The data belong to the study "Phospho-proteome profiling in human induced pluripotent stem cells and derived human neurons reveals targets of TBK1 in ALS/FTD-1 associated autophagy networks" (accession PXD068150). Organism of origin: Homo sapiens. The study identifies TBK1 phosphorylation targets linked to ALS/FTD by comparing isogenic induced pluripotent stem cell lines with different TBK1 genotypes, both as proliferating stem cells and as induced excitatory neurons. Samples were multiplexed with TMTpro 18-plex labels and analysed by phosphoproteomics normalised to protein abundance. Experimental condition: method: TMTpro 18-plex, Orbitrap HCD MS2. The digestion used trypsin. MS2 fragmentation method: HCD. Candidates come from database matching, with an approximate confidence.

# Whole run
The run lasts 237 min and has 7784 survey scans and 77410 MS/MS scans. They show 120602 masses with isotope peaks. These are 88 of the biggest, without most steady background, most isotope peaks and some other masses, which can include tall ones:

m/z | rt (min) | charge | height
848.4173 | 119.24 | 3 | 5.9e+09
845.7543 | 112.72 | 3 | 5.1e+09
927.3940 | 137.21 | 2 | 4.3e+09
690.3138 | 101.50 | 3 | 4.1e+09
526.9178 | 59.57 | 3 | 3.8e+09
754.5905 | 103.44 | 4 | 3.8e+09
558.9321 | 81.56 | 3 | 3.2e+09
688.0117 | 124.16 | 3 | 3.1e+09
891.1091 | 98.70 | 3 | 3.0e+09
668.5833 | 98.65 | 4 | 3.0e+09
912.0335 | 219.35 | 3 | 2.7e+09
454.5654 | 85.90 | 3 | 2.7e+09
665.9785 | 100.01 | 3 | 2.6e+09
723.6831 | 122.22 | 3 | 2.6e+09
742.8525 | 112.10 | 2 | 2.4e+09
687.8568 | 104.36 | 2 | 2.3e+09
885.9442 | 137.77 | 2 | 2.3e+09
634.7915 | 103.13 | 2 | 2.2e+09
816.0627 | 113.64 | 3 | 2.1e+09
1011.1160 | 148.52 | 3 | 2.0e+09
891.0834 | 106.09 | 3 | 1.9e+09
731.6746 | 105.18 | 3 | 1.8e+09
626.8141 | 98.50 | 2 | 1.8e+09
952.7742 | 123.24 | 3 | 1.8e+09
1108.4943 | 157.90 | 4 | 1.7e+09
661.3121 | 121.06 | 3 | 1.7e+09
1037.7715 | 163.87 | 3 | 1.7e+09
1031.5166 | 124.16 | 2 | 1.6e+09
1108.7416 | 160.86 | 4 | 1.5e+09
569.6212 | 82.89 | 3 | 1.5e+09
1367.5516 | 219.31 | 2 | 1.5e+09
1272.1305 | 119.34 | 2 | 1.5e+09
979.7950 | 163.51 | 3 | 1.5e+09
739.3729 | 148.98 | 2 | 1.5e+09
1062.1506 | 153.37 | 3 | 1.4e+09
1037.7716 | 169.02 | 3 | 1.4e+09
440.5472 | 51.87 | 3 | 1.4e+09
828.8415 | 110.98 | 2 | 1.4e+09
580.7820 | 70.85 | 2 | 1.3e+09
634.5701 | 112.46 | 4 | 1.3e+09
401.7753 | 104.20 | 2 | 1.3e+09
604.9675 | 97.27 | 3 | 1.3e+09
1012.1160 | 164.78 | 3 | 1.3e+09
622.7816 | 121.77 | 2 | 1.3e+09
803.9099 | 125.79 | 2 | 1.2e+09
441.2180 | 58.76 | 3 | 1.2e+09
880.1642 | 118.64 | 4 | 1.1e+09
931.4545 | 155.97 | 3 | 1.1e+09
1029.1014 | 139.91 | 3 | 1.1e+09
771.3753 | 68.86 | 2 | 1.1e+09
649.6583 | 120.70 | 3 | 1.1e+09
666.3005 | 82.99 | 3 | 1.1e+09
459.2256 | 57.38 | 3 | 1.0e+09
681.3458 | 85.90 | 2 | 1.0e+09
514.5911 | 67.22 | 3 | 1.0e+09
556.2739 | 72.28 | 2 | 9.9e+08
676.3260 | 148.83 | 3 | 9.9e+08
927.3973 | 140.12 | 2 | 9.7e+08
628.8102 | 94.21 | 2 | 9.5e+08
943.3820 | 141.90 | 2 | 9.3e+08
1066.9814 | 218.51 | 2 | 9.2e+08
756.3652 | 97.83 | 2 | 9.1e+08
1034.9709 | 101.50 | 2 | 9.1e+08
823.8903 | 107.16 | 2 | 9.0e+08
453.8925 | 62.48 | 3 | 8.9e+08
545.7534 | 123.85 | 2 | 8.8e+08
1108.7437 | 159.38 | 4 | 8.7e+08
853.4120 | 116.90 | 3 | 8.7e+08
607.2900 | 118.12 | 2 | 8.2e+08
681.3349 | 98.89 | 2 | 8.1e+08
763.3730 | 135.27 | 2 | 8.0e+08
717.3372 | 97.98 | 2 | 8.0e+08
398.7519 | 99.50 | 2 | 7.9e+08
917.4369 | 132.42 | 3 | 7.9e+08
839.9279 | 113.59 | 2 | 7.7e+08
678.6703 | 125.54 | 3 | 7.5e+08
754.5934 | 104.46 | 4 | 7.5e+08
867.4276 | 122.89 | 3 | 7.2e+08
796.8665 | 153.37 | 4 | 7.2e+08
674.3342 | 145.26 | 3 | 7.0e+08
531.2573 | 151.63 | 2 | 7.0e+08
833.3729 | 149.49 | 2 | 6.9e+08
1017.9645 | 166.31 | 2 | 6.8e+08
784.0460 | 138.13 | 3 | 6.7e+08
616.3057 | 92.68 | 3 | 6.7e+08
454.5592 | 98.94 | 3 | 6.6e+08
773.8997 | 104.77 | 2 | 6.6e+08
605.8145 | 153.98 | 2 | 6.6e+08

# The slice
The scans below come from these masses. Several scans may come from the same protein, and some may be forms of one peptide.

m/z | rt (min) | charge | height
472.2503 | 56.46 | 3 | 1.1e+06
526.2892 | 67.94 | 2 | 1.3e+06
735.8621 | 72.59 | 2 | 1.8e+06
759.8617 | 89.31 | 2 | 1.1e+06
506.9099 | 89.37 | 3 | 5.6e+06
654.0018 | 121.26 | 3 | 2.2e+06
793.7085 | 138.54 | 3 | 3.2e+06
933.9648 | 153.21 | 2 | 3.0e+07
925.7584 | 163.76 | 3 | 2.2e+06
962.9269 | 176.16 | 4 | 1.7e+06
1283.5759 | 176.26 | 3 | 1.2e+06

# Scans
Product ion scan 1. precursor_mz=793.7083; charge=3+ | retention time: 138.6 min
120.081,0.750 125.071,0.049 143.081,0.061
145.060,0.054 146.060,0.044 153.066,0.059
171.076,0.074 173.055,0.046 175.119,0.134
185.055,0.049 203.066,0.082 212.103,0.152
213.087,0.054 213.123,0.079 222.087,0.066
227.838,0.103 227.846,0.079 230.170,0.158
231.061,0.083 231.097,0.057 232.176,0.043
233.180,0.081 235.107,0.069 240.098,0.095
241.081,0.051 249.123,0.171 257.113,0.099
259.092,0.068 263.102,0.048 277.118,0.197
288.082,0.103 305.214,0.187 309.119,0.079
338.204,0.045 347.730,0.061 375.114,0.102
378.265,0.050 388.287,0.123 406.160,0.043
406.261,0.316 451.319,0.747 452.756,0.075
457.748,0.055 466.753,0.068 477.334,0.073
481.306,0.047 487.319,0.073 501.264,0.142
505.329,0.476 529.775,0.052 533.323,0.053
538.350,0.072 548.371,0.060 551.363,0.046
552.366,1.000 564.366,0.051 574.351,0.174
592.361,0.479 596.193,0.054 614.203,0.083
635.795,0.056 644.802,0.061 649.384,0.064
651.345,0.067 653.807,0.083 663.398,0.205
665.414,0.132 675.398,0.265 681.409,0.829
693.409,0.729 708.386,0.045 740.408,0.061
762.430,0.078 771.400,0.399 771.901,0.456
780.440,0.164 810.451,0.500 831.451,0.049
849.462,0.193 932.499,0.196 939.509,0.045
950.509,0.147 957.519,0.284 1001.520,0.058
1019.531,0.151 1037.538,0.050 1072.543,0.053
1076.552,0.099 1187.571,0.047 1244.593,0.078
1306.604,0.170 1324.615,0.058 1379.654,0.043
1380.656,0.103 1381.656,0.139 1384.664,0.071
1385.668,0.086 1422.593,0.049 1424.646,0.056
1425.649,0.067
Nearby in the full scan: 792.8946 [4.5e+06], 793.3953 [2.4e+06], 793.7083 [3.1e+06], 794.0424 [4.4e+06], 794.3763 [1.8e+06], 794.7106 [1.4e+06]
Possible peptides:
1) (tmtpro)-TVSTSS(ph)TSGN(deam)DFEETK(tmtpro) (prob. 90%)
Source protein: Protein Shroom3 (SHROOM3, Q8TF72)
Annotated peaks: 120.081 (immonium F); 145.060 (internal SG); 173.055 (internal GN(deam)); 203.066 (internal N(deam)D-CO); 213.087 (internal ET-H2O); 231.061 (internal N(deam)D); 231.097 (internal ET); 235.107 (internal DF-CO); 241.081 (internal EE-H2O); 249.123 (internal FE-CO); 259.092 (internal EE); 263.102 (internal DF); 277.118 (internal FE); 288.082 (internal GN(deam)D); 305.214 (tag ion); 375.114 (internal SGN(deam)D); 378.265 (a1); 406.160 (internal FEE); 406.261 (b1); 451.319 (y1); 477.334 (a2); 487.319 (b2-H2O); 505.329 (b2); 552.366 (y2); 564.366 (a3); 574.351 (b3-H2O); 592.361 (b3); 663.398 (y3-H2O); 665.414 (a4); 675.398 (b4-H2O); 681.409 (y3); 693.409 (b4); 762.430 (b5-H2O); 780.440 (b5); 810.451 (y4); 849.462 (b6-H3PO4); 939.509 (y5-H2O); 950.509 (b7-H3PO4); 957.519 (y5); 1037.538 (b8-H3PO4); 1072.543 (y6); 1187.571 (y7); 1244.593 (y8); 1324.615 (b11-H3PO4); 1422.593 (b11)

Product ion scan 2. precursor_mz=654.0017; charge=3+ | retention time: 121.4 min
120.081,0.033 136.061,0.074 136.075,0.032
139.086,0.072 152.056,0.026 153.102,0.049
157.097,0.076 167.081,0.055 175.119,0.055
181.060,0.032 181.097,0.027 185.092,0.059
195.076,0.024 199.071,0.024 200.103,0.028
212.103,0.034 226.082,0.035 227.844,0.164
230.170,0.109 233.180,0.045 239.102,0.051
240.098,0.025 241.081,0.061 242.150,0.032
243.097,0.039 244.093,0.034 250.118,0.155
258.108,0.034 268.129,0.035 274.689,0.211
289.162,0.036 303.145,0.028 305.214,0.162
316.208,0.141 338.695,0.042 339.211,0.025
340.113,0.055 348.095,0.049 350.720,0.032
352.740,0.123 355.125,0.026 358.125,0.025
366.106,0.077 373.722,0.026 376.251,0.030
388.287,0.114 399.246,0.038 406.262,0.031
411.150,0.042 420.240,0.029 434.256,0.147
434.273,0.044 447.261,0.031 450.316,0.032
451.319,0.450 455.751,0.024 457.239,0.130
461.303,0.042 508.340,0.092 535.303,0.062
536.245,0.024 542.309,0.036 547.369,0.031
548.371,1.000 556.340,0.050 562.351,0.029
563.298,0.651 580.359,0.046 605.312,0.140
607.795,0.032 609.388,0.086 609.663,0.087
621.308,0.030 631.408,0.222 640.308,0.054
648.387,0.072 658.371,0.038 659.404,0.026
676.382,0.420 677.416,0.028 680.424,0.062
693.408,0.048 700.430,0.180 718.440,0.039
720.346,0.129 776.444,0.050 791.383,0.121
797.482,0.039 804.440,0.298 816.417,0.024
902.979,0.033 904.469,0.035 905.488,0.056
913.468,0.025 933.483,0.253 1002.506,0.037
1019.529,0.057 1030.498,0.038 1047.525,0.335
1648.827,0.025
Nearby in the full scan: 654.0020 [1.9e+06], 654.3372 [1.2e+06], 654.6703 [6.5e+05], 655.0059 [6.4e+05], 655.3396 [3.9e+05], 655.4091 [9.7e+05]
Possible peptides:
1) (tmtpro)-EELQENPST(ph)PK(tmtpro) (prob. 98%)
Source protein: Serine/threonine-protein kinase TAO2 (TAOK2, Q9UL54)
Annotated peaks: 157.097 (internal PS-CO); 167.081 (internal PS-H2O); 185.092 (internal PS); 212.103 (internal NP); 226.082 (internal EN-H2O); 240.098 (internal QE-H2O); 242.150 (internal LQ); 244.093 (internal EN); 258.108 (internal QE); 274.689 (y2 2+); 305.214 (tag ion); 316.208 (y3-H3PO4 2+); 348.095 (internal PST(ph)-H2O); 366.106 (internal PST(ph)); 406.262 (a1); 434.256 (b1); 451.319 (y1); 457.239 (y5 2+); 535.303 (a2); 548.371 (y2); 563.298 (b2); 631.408 (y3-H3PO4); 648.387 (a3); 658.371 (b3-H2O); 676.382 (b3); 718.440 (y4-H3PO4); 776.444 (a4); 804.440 (b4); 816.417 (y4); 905.488 (a5); 913.468 (y5); 933.483 (b5); 1019.529 (a6); 1030.498 (b6-NH3); 1047.525 (b6)

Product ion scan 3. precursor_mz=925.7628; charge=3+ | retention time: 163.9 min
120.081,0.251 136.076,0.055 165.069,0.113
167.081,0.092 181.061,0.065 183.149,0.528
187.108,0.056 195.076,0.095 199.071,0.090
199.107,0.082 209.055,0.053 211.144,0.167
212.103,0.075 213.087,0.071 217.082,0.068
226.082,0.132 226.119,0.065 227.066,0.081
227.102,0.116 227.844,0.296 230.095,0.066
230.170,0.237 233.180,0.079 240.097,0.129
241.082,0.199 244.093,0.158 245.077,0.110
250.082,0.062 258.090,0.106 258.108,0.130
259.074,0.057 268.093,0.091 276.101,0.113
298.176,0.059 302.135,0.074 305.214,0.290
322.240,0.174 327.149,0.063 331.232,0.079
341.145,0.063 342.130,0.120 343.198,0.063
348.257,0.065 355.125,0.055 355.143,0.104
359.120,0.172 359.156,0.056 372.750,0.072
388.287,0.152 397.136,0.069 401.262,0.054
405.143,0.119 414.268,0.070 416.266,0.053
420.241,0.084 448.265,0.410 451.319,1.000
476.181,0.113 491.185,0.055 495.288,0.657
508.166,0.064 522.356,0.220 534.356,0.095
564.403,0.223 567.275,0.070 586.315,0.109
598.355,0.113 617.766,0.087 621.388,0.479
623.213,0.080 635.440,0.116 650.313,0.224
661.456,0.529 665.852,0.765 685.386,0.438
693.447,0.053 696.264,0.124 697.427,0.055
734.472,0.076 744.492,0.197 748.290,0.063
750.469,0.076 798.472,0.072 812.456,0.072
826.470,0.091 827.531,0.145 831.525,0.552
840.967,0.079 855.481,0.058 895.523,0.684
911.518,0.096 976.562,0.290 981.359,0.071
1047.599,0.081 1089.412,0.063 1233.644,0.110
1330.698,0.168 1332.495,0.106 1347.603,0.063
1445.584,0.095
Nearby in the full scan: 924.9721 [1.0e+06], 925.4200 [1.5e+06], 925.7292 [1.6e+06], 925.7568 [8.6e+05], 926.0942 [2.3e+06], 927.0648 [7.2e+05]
Possible peptides:
1) (tmtpro)-M(ox)DT(ph)PEDQDLPPC(cam)PEDIAK(tmtpro) (prob. 99%)
Source protein: Cip1-interacting zinc finger protein (CIZ1, Q9ULV3)
Annotated peaks: 305.214 (tag ion); 342.130 (internal PED); 355.143 (internal PPC(cam)); 359.120 (internal DQD); 451.319 (y1); 522.356 (y2); 567.275 (b2); 635.440 (y3); 650.313 (b3-H3PO4); 665.852 (y9 2+); 696.264 (internal PPC(cam)PED); 748.290 (b3); 750.469 (y4); 976.562 (y6); 1089.412 (b6); 1233.644 (y8); 1330.698 (y9); 1332.495 (b8); 1347.603 (b9-H3PO4); 1445.584 (b9)

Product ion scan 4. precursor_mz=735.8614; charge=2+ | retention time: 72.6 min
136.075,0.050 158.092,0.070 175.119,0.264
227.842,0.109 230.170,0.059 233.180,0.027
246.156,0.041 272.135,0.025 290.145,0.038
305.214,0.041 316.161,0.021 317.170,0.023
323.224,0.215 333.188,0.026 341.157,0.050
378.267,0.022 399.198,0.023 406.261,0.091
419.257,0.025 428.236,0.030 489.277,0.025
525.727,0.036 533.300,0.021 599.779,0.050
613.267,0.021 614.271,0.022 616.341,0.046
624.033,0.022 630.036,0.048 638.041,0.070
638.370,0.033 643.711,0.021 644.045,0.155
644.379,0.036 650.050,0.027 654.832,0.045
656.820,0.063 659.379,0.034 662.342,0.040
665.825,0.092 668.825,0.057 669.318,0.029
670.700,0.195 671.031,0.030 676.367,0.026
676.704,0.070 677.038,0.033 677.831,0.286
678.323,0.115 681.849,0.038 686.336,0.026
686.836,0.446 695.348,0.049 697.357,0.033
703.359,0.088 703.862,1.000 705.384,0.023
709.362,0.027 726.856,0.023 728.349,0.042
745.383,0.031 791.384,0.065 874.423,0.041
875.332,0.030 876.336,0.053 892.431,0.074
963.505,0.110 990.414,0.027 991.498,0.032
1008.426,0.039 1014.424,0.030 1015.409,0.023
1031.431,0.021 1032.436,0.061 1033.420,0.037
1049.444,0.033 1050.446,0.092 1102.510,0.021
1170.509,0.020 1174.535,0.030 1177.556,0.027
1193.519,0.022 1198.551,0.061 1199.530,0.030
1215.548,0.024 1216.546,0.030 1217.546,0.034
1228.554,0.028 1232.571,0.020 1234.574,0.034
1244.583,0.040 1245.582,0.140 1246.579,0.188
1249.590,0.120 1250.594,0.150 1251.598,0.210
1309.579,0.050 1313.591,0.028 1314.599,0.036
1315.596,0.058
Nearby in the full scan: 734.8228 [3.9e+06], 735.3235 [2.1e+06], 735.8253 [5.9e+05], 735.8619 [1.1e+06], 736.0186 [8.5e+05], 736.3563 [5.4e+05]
Possible peptides:
1) (tmtpro)-NNEETVM(ox)SAR (prob. 90%)
Source protein: Nuclear speckle splicing regulatory protein 1 (NSRP1, Q9H0G5)
Annotated peaks: 158.092 (y1-NH3); 175.119 (y1); 246.156 (y2); 305.214 (tag ion); 316.161 (y3-NH3); 333.188 (y3); 419.257 (b1); 533.300 (b2); 616.341 (y6-CH4SO); 662.342 (b3); 703.862 (p-CH4SO 2+); 726.856 (p-H2O 2+); 745.383 (y7-CH4SO); 791.384 (b4); 874.423 (b5-H2O); 892.431 (b5); 963.505 (a6); 991.498 (b6)

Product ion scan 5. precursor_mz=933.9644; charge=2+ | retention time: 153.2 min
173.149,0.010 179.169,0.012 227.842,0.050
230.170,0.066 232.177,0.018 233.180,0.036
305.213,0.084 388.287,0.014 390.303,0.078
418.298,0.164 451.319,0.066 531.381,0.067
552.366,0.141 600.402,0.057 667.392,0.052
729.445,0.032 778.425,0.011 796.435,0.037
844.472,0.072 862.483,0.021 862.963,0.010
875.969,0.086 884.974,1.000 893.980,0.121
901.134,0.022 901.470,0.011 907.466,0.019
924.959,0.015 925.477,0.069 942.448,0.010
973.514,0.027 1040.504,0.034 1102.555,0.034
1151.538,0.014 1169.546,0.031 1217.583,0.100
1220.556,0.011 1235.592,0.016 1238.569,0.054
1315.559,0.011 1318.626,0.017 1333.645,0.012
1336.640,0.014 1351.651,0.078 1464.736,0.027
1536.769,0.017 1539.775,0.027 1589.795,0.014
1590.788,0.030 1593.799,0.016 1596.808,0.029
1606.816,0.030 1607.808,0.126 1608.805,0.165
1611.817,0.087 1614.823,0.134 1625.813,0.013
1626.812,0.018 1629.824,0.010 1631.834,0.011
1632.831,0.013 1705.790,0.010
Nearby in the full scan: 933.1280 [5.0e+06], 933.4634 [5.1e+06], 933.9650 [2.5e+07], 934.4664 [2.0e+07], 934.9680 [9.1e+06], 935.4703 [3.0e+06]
Possible peptides:
1) (tmtpro)-IS(ph)EEDLEDTK(tmtpro) (prob. 40%)
2) (tmtpro)-IS(ph)EEDELDTK(tmtpro) (prob. 35%)
These differ by one swap of neighbours.
Annotated peaks, taking the likeliest candidate: 305.213 (tag ion); 390.303 (a1); 418.298 (b1); 451.319 (y1); 552.366 (y2); 667.392 (y3); 778.425 (y4-H2O); 796.435 (y4); 884.974 (p-H3PO4 2+); 924.959 (p-H2O 2+); 973.514 (b6-H3PO4); 1102.555 (b7-H3PO4); 1217.583 (b8-H3PO4); 1315.559 (b8); 1318.626 (b9-H3PO4); 1351.651 (y9-H3PO4)

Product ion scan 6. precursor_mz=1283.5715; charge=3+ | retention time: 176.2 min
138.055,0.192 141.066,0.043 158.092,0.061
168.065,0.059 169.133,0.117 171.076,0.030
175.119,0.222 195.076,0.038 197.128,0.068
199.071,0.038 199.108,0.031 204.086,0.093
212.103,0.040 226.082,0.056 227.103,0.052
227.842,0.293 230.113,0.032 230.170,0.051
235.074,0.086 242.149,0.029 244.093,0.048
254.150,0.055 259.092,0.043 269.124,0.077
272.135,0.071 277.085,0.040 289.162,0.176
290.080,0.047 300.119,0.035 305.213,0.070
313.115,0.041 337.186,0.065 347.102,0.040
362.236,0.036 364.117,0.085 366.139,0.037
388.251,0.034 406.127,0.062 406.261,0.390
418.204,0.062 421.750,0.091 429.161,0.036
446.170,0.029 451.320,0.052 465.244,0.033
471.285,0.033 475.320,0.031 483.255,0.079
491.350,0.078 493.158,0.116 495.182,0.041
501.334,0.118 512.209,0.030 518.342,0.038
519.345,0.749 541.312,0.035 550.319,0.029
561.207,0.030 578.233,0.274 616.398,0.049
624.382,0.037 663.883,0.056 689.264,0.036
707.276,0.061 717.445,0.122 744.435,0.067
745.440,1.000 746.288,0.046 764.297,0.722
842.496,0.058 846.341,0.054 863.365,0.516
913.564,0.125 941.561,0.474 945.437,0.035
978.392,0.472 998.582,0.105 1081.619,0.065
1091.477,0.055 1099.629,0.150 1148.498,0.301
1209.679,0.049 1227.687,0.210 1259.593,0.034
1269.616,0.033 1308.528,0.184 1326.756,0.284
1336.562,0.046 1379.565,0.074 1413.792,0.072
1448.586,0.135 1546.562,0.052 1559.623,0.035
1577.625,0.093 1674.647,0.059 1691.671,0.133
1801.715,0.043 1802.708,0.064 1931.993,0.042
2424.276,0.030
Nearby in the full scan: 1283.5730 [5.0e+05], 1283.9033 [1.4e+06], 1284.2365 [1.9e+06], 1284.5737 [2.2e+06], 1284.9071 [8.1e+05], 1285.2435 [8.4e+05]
Possible peptides:
1) (tmtpro)-TLPEPVGTQVSM(ox)EEIQNES(ph)AC(cam)GLDVGEC(cam)ENR (prob. 99%)
Source protein: Cip1-interacting zinc finger protein (CIZ1, Q9ULV3)
Annotated peaks: 158.092 (y1-NH3); 169.133 (internal PV-CO); 175.119 (y1); 197.128 (internal PV); 199.108 (internal PE-CO); 212.103 (internal TQ-H2O); 226.082 (internal NE-H2O); 227.103 (internal PE); 230.113 (internal TQ); 235.074 (internal SM(ox)); 242.149 (internal IQ); 244.093 (internal NE); 254.150 (internal PVG); 259.092 (internal EE); 272.135 (y2-NH3); 277.085 (internal M(ox)E); 289.162 (y2); 290.080 (internal EC(cam)); 305.213 (tag ion); 347.102 (internal GEC(cam)); 364.117 (internal SM(ox)E); 406.127 (internal M(ox)EE); 406.261 (b1); 418.204 (y3); 446.170 (internal C(cam)GLD); 483.255 (internal PVGTQ); 491.350 (a2); 493.158 (internal SM(ox)EE); 501.334 (b2-H2O); 519.345 (b2); 561.207 (y4-NH3); 578.233 (y4); 616.398 (b3); 689.264 (y5-H2O); 707.276 (y5); 717.445 (a4); 745.440 (b4); 746.288 (y6-H2O); 764.297 (y6); 842.496 (b5); 846.341 (y7-NH3); 863.365 (y7); 913.564 (a6); 941.561 (b6); 978.392 (y8); 998.582 (b7); 1081.619 (b8-H2O); 1091.477 (y9); 1099.629 (b8); 1148.498 (y10); 1209.679 (b9-H2O); 1227.687 (b9); 1308.528 (y11); 1326.756 (b10); 1379.565 (y12); 1413.792 (b11); 1448.586 (y13-H3PO4); 1546.562 (y13); 1577.625 (y14-H3PO4); 1691.671 (y15-H3PO4); 1931.993 (b15)

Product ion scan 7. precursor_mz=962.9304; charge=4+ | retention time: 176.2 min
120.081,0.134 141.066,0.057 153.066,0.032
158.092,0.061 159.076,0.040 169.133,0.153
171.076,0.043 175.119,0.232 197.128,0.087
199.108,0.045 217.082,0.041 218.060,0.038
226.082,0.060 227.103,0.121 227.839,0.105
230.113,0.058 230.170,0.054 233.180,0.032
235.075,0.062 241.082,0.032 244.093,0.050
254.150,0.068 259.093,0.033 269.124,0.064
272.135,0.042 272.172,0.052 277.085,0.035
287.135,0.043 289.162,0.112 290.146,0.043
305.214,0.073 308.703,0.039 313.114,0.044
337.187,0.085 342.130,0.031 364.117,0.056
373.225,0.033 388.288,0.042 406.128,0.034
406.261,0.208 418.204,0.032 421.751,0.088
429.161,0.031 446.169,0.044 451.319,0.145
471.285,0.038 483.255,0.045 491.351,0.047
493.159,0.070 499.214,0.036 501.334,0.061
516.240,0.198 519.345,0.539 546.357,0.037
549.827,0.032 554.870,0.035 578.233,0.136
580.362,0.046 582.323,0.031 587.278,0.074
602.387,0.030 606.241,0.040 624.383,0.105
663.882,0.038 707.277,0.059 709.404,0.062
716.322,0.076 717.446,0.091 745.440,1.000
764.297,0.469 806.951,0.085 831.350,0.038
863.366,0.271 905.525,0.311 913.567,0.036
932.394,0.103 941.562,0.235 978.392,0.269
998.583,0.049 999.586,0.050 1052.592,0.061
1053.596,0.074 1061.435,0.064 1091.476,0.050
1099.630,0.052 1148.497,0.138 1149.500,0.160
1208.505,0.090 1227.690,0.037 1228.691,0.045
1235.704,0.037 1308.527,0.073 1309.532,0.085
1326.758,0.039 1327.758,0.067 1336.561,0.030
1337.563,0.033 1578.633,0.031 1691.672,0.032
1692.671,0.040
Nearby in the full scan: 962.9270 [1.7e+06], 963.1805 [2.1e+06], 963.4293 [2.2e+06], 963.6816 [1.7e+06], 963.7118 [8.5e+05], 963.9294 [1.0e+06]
The same neutral mass as scan 6, in a different charge state and at about the same time. Shared peaks include scan 6's y4, y5, y6, y7, y8, y9, y10 and y11.
Possible peptides:
1) (tmtpro)-TLPEPVGTQVSM(ox)EEIQNES(ph)AC(cam)GLDVGEC(cam)ENR (prob. 70%)
2) (tmtpro)-TLPEPVGTQVS(ph)M(ox)EEIQNESAC(cam)GLDVGEC(cam)ENR (prob. 30%)
The fragments leave the site open.
Source protein: Cip1-interacting zinc finger protein (CIZ1, Q9ULV3)
Annotated peaks, taking the likeliest candidate: 141.066 (internal GT-H2O); 158.092 (y1-NH3); 159.076 (internal GT); 169.133 (internal PV-CO); 175.119 (y1); 197.128 (internal PV); 199.108 (internal PE-CO); 218.060 (internal C(cam)G); 226.082 (internal NE-H2O); 227.103 (internal PE); 230.113 (internal TQ); 235.075 (internal SM(ox)); 241.082 (internal EE-H2O); 244.093 (internal NE); 254.150 (internal PVG); 259.093 (internal EE); 269.124 (internal GTQ-H2O); 272.135 (y2-NH3); 277.085 (internal M(ox)E); 287.135 (internal GTQ); 289.162 (y2); 305.214 (tag ion); 364.117 (internal SM(ox)E); 406.128 (internal M(ox)EE); 406.261 (b1); 418.204 (y3); 446.169 (internal C(cam)GLD); 483.255 (internal PVGTQ); 491.351 (a2); 493.159 (internal SM(ox)EE); 501.334 (b2-H2O); 519.345 (b2); 578.233 (y4); 582.323 (internal PVGTQV); 707.277 (y5); 717.446 (a4); 745.440 (b4); 764.297 (y6); 863.366 (y7); 913.567 (a6); 941.562 (b6); 978.392 (y8); 998.583 (b7); 999.586 (b7 iso1); 1091.476 (y9); 1099.630 (b8); 1148.497 (y10); 1149.500 (y10 iso1); 1227.690 (b9); 1228.691 (b9 iso1); 1308.527 (y11); 1309.532 (y11 iso1); 1326.758 (b10); 1691.672 (y15-H3PO4); 1692.671 (y15-H3PO4 iso1)

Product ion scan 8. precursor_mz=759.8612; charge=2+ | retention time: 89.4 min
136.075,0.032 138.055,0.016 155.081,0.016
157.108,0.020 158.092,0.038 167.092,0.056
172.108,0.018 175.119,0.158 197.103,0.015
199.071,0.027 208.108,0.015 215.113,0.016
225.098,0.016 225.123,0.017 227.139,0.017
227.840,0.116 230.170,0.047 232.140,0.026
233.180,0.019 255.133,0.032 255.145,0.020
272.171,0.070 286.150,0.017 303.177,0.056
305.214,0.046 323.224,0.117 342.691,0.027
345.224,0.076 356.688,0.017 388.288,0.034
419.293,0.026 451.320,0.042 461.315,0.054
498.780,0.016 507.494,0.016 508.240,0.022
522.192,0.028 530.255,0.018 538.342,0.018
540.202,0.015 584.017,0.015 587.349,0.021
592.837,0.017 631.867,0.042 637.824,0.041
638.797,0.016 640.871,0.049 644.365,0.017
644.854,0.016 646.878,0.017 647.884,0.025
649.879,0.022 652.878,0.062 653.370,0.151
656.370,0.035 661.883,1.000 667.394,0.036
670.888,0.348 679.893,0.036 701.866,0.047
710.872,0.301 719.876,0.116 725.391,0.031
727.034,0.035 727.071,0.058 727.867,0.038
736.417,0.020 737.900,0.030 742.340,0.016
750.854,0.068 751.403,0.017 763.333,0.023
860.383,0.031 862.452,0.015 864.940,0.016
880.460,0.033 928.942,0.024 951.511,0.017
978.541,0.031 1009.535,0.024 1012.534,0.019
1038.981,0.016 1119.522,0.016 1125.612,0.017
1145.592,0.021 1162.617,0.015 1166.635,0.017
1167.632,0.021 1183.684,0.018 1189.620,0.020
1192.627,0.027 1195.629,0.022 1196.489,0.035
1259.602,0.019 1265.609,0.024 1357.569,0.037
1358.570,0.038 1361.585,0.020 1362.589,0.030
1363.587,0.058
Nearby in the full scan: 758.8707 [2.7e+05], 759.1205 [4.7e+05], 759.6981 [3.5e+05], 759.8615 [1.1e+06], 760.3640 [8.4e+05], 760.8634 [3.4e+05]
Possible peptides:
1) (tmtpro)-RHS(ph)S(ph)LELGR (prob. 99%)
Source protein: Protein Shroom3 (SHROOM3, Q8TF72)
Annotated peaks: 157.108 (y1-H2O); 158.092 (y1-NH3); 175.119 (y1); 215.113 (y2-NH3); 232.140 (y2); 305.214 (tag ion); 345.224 (y3); 461.315 (b1); 587.349 (y5); 656.370 (y6-H3PO4); 667.394 (b3-H3PO4); 710.872 (p-H3PO4 2+); 750.854 (p-H2O 2+)

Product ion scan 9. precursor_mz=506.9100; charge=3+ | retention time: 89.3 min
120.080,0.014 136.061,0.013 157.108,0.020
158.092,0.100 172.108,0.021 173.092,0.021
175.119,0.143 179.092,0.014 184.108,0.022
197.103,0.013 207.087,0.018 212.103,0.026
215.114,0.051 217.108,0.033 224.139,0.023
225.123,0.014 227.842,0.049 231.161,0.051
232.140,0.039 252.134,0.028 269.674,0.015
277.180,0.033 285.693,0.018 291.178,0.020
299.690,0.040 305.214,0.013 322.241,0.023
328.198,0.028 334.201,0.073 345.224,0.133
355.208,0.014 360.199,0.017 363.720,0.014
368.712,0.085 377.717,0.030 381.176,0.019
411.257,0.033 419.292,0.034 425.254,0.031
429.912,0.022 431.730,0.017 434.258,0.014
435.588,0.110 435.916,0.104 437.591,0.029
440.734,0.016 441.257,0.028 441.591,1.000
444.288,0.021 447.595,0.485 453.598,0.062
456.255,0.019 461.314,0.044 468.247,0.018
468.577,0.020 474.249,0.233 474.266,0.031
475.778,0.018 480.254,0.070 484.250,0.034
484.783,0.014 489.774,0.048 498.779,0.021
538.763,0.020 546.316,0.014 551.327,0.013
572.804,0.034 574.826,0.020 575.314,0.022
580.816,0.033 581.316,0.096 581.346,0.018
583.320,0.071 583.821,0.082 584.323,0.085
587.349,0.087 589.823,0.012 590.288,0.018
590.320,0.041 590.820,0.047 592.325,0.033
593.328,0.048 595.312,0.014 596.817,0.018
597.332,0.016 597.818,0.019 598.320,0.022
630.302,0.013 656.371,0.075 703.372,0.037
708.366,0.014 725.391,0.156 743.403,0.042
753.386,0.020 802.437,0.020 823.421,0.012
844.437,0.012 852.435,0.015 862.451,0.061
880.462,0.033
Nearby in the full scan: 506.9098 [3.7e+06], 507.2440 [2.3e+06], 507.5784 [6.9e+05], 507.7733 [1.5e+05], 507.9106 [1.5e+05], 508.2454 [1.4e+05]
Same neutral mass as scan 8, in a different charge state and at about the same time. Shared peaks include scan 8's b1, y1, y2, y3 and y5.
Possible peptides:
1) (tmtpro)-RHS(ph)S(ph)LELGR (prob. 99%)
Source protein: Protein Shroom3 (SHROOM3, Q8TF72)
Annotated peaks: 157.108 (y1-H2O); 158.092 (y1-NH3); 175.119 (y1); 215.114 (y2-NH3); 231.161 (b1 2+); 232.140 (y2); 291.178 (b2-NH3 2+); 299.690 (b2 2+); 305.214 (tag ion); 328.198 (y3-NH3); 334.201 (b3-H3PO4 2+); 345.224 (y3); 456.255 (y4-H2O); 461.314 (b1); 474.249 (p-H3PO4 3+); 474.266 (y4); 538.763 (b6-H3PO4 2+); 581.346 (b2-NH3); 587.349 (y5); 656.371 (y6-H3PO4)

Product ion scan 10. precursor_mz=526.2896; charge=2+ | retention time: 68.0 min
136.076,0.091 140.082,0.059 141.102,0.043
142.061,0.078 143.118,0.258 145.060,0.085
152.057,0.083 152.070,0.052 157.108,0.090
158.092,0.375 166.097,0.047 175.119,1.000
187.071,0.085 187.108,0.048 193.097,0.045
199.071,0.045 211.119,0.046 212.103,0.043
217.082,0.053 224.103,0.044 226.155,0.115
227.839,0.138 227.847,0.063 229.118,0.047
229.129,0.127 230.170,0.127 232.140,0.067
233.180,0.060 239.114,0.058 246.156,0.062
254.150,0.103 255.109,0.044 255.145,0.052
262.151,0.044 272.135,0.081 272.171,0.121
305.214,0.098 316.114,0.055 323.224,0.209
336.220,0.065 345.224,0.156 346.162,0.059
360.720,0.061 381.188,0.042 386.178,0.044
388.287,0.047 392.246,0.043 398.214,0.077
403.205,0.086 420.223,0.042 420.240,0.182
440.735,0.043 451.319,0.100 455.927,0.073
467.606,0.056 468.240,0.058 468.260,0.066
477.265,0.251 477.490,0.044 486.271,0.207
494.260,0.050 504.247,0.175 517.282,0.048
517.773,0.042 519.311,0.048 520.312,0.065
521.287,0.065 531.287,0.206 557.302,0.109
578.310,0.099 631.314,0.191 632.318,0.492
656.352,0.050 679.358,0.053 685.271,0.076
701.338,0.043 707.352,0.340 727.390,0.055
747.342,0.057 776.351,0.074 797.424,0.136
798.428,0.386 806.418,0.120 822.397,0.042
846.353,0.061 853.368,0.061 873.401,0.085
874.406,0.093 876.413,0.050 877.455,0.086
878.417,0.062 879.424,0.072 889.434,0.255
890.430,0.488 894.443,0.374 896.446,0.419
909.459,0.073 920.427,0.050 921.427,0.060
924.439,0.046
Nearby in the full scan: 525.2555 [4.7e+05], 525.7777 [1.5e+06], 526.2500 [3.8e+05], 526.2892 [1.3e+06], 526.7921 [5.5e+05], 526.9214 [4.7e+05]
Possible peptides:
1) (tmtpro)-SEGEVAR (prob. 99%)
Source protein: Rab GDP dissociation inhibitor alpha (GDI1, P31150)
Annotated peaks: 157.108 (y1-H2O); 158.092 (y1-NH3); 175.119 (y1); 229.129 (y2-NH3); 246.156 (y2); 305.214 (tag ion); 316.114 (internal EGE); 345.224 (y3); 392.246 (b1); 517.282 (p-H2O 2+); 517.773 (p-NH3 2+); 521.287 (b2); 531.287 (y5); 578.310 (b3); 679.358 (a4); 707.352 (b4); 806.418 (b5); 877.455 (b6)

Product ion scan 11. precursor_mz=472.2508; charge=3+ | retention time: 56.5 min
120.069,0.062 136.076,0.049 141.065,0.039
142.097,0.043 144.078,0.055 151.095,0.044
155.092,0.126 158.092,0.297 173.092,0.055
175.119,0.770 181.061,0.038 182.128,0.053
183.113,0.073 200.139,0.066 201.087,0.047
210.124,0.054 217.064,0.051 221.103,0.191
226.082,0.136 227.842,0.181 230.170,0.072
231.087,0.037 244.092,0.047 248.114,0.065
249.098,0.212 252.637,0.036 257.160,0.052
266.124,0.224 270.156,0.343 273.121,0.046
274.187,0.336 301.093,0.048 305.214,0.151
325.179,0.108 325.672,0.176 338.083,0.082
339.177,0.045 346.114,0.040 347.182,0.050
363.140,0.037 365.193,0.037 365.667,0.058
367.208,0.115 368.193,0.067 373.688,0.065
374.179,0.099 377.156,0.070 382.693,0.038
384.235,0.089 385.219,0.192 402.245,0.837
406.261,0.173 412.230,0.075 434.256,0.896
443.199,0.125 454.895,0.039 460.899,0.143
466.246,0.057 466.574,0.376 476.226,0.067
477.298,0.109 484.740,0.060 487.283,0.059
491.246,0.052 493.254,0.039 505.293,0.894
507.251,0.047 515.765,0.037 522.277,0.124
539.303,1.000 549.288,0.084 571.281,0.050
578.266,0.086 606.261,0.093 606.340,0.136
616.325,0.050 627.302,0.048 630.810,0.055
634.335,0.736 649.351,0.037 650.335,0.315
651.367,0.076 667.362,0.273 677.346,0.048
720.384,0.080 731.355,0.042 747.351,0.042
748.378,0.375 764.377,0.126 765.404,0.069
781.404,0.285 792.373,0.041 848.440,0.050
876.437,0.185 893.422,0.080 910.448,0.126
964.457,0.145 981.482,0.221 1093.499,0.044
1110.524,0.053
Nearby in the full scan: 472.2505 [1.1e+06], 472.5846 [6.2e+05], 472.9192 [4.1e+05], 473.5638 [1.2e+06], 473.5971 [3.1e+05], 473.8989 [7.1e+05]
Possible peptides:
1) (tmtpro)-EAENQHQVR (prob. 99%)
Source protein: Long-chain fatty acid transport protein 4 (SLC27A4, Q6P1M0)
Annotated peaks: 158.092 (y1-NH3); 173.092 (internal AE-CO); 175.119 (y1); 201.087 (internal AE); 226.082 (internal EN-H2O); 244.092 (internal EN); 257.160 (y2-NH3); 266.124 (internal QH); 270.156 (y4 2+); 274.187 (y2); 305.214 (tag ion); 325.672 (y5-NH3 2+); 365.193 (internal HQV); 382.693 (y6-NH3 2+); 384.235 (y3-H2O); 385.219 (y3-NH3); 402.245 (y3); 406.261 (a1); 434.256 (b1); 466.246 (p-H2O 3+); 466.574 (p-NH3 3+); 477.298 (a2); 487.283 (b2-H2O); 491.246 (y8 2+); 493.254 (internal QHQV); 505.293 (b2); 507.251 (b6 2+); 522.277 (y4-NH3); 539.303 (y4); 571.281 (b7 2+); 606.340 (a3); 616.325 (b3-H2O); 634.335 (b3); 650.335 (y5-NH3); 667.362 (y5); 720.384 (a4); 731.355 (b4-NH3); 748.378 (b4); 764.377 (y6-NH3); 781.404 (y6); 848.440 (a5); 876.437 (b5); 893.422 (y7-NH3); 910.448 (y7); 964.457 (y8-NH3); 981.482 (y8)

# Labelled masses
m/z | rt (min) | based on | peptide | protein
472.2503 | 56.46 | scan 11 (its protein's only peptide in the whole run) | (tmtpro)-EAENQHQVR | SLC27A4 (rests on one peptide)
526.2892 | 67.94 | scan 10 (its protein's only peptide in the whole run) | (tmtpro)-SEGEVAR | GDI1 (rests on one peptide)
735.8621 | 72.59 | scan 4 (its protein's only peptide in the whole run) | (tmtpro)-NNEETVM(ox)SAR | NSRP1 (rests on one peptide)
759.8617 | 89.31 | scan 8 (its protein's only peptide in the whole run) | (tmtpro)-RHS(ph)S(ph)LELGR | SHROOM3 (rests on one peptide)
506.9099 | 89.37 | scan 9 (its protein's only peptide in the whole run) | (tmtpro)-RHS(ph)S(ph)LELGR | SHROOM3 (rests on one peptide)
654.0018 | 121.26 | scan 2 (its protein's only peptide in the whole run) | (tmtpro)-EELQENPST(ph)PK(tmtpro) | TAOK2 (rests on one peptide)
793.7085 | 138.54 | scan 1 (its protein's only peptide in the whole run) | (tmtpro)-TVSTSS(ph)TSGN(deam)DFEETK(tmtpro) | SHROOM3 (rests on one peptide)
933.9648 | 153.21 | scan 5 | (tmtpro)-IS(ph)EEDLEDTK(tmtpro) (only a guess) | -
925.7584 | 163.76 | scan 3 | (tmtpro)-M(ox)DT(ph)PEDQDLPPC(cam)PEDIAK(tmtpro) | CIZ1
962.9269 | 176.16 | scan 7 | (tmtpro)-TLPEPVGTQVSM(ox)EEIQNES(ph)AC(cam)GLDVGEC(cam)ENR (site uncertain) | CIZ1
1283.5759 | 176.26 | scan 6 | (tmtpro)-TLPEPVGTQVSM(ox)EEIQNES(ph)AC(cam)GLDVGEC(cam)ENR | CIZ1

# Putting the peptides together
- Scans 1, 8 and 9: 2 peptides of Protein Shroom3 (SHROOM3, Q8TF72). These scans cover residues 674-682 and 814-829 of its 1996 residues.
- Scans 3, 6 and 7: 2 peptides of Cip1-interacting zinc finger protein (CIZ1, Q9ULV3). These scans cover residues 223-240 and 504-534 of its 898 residues.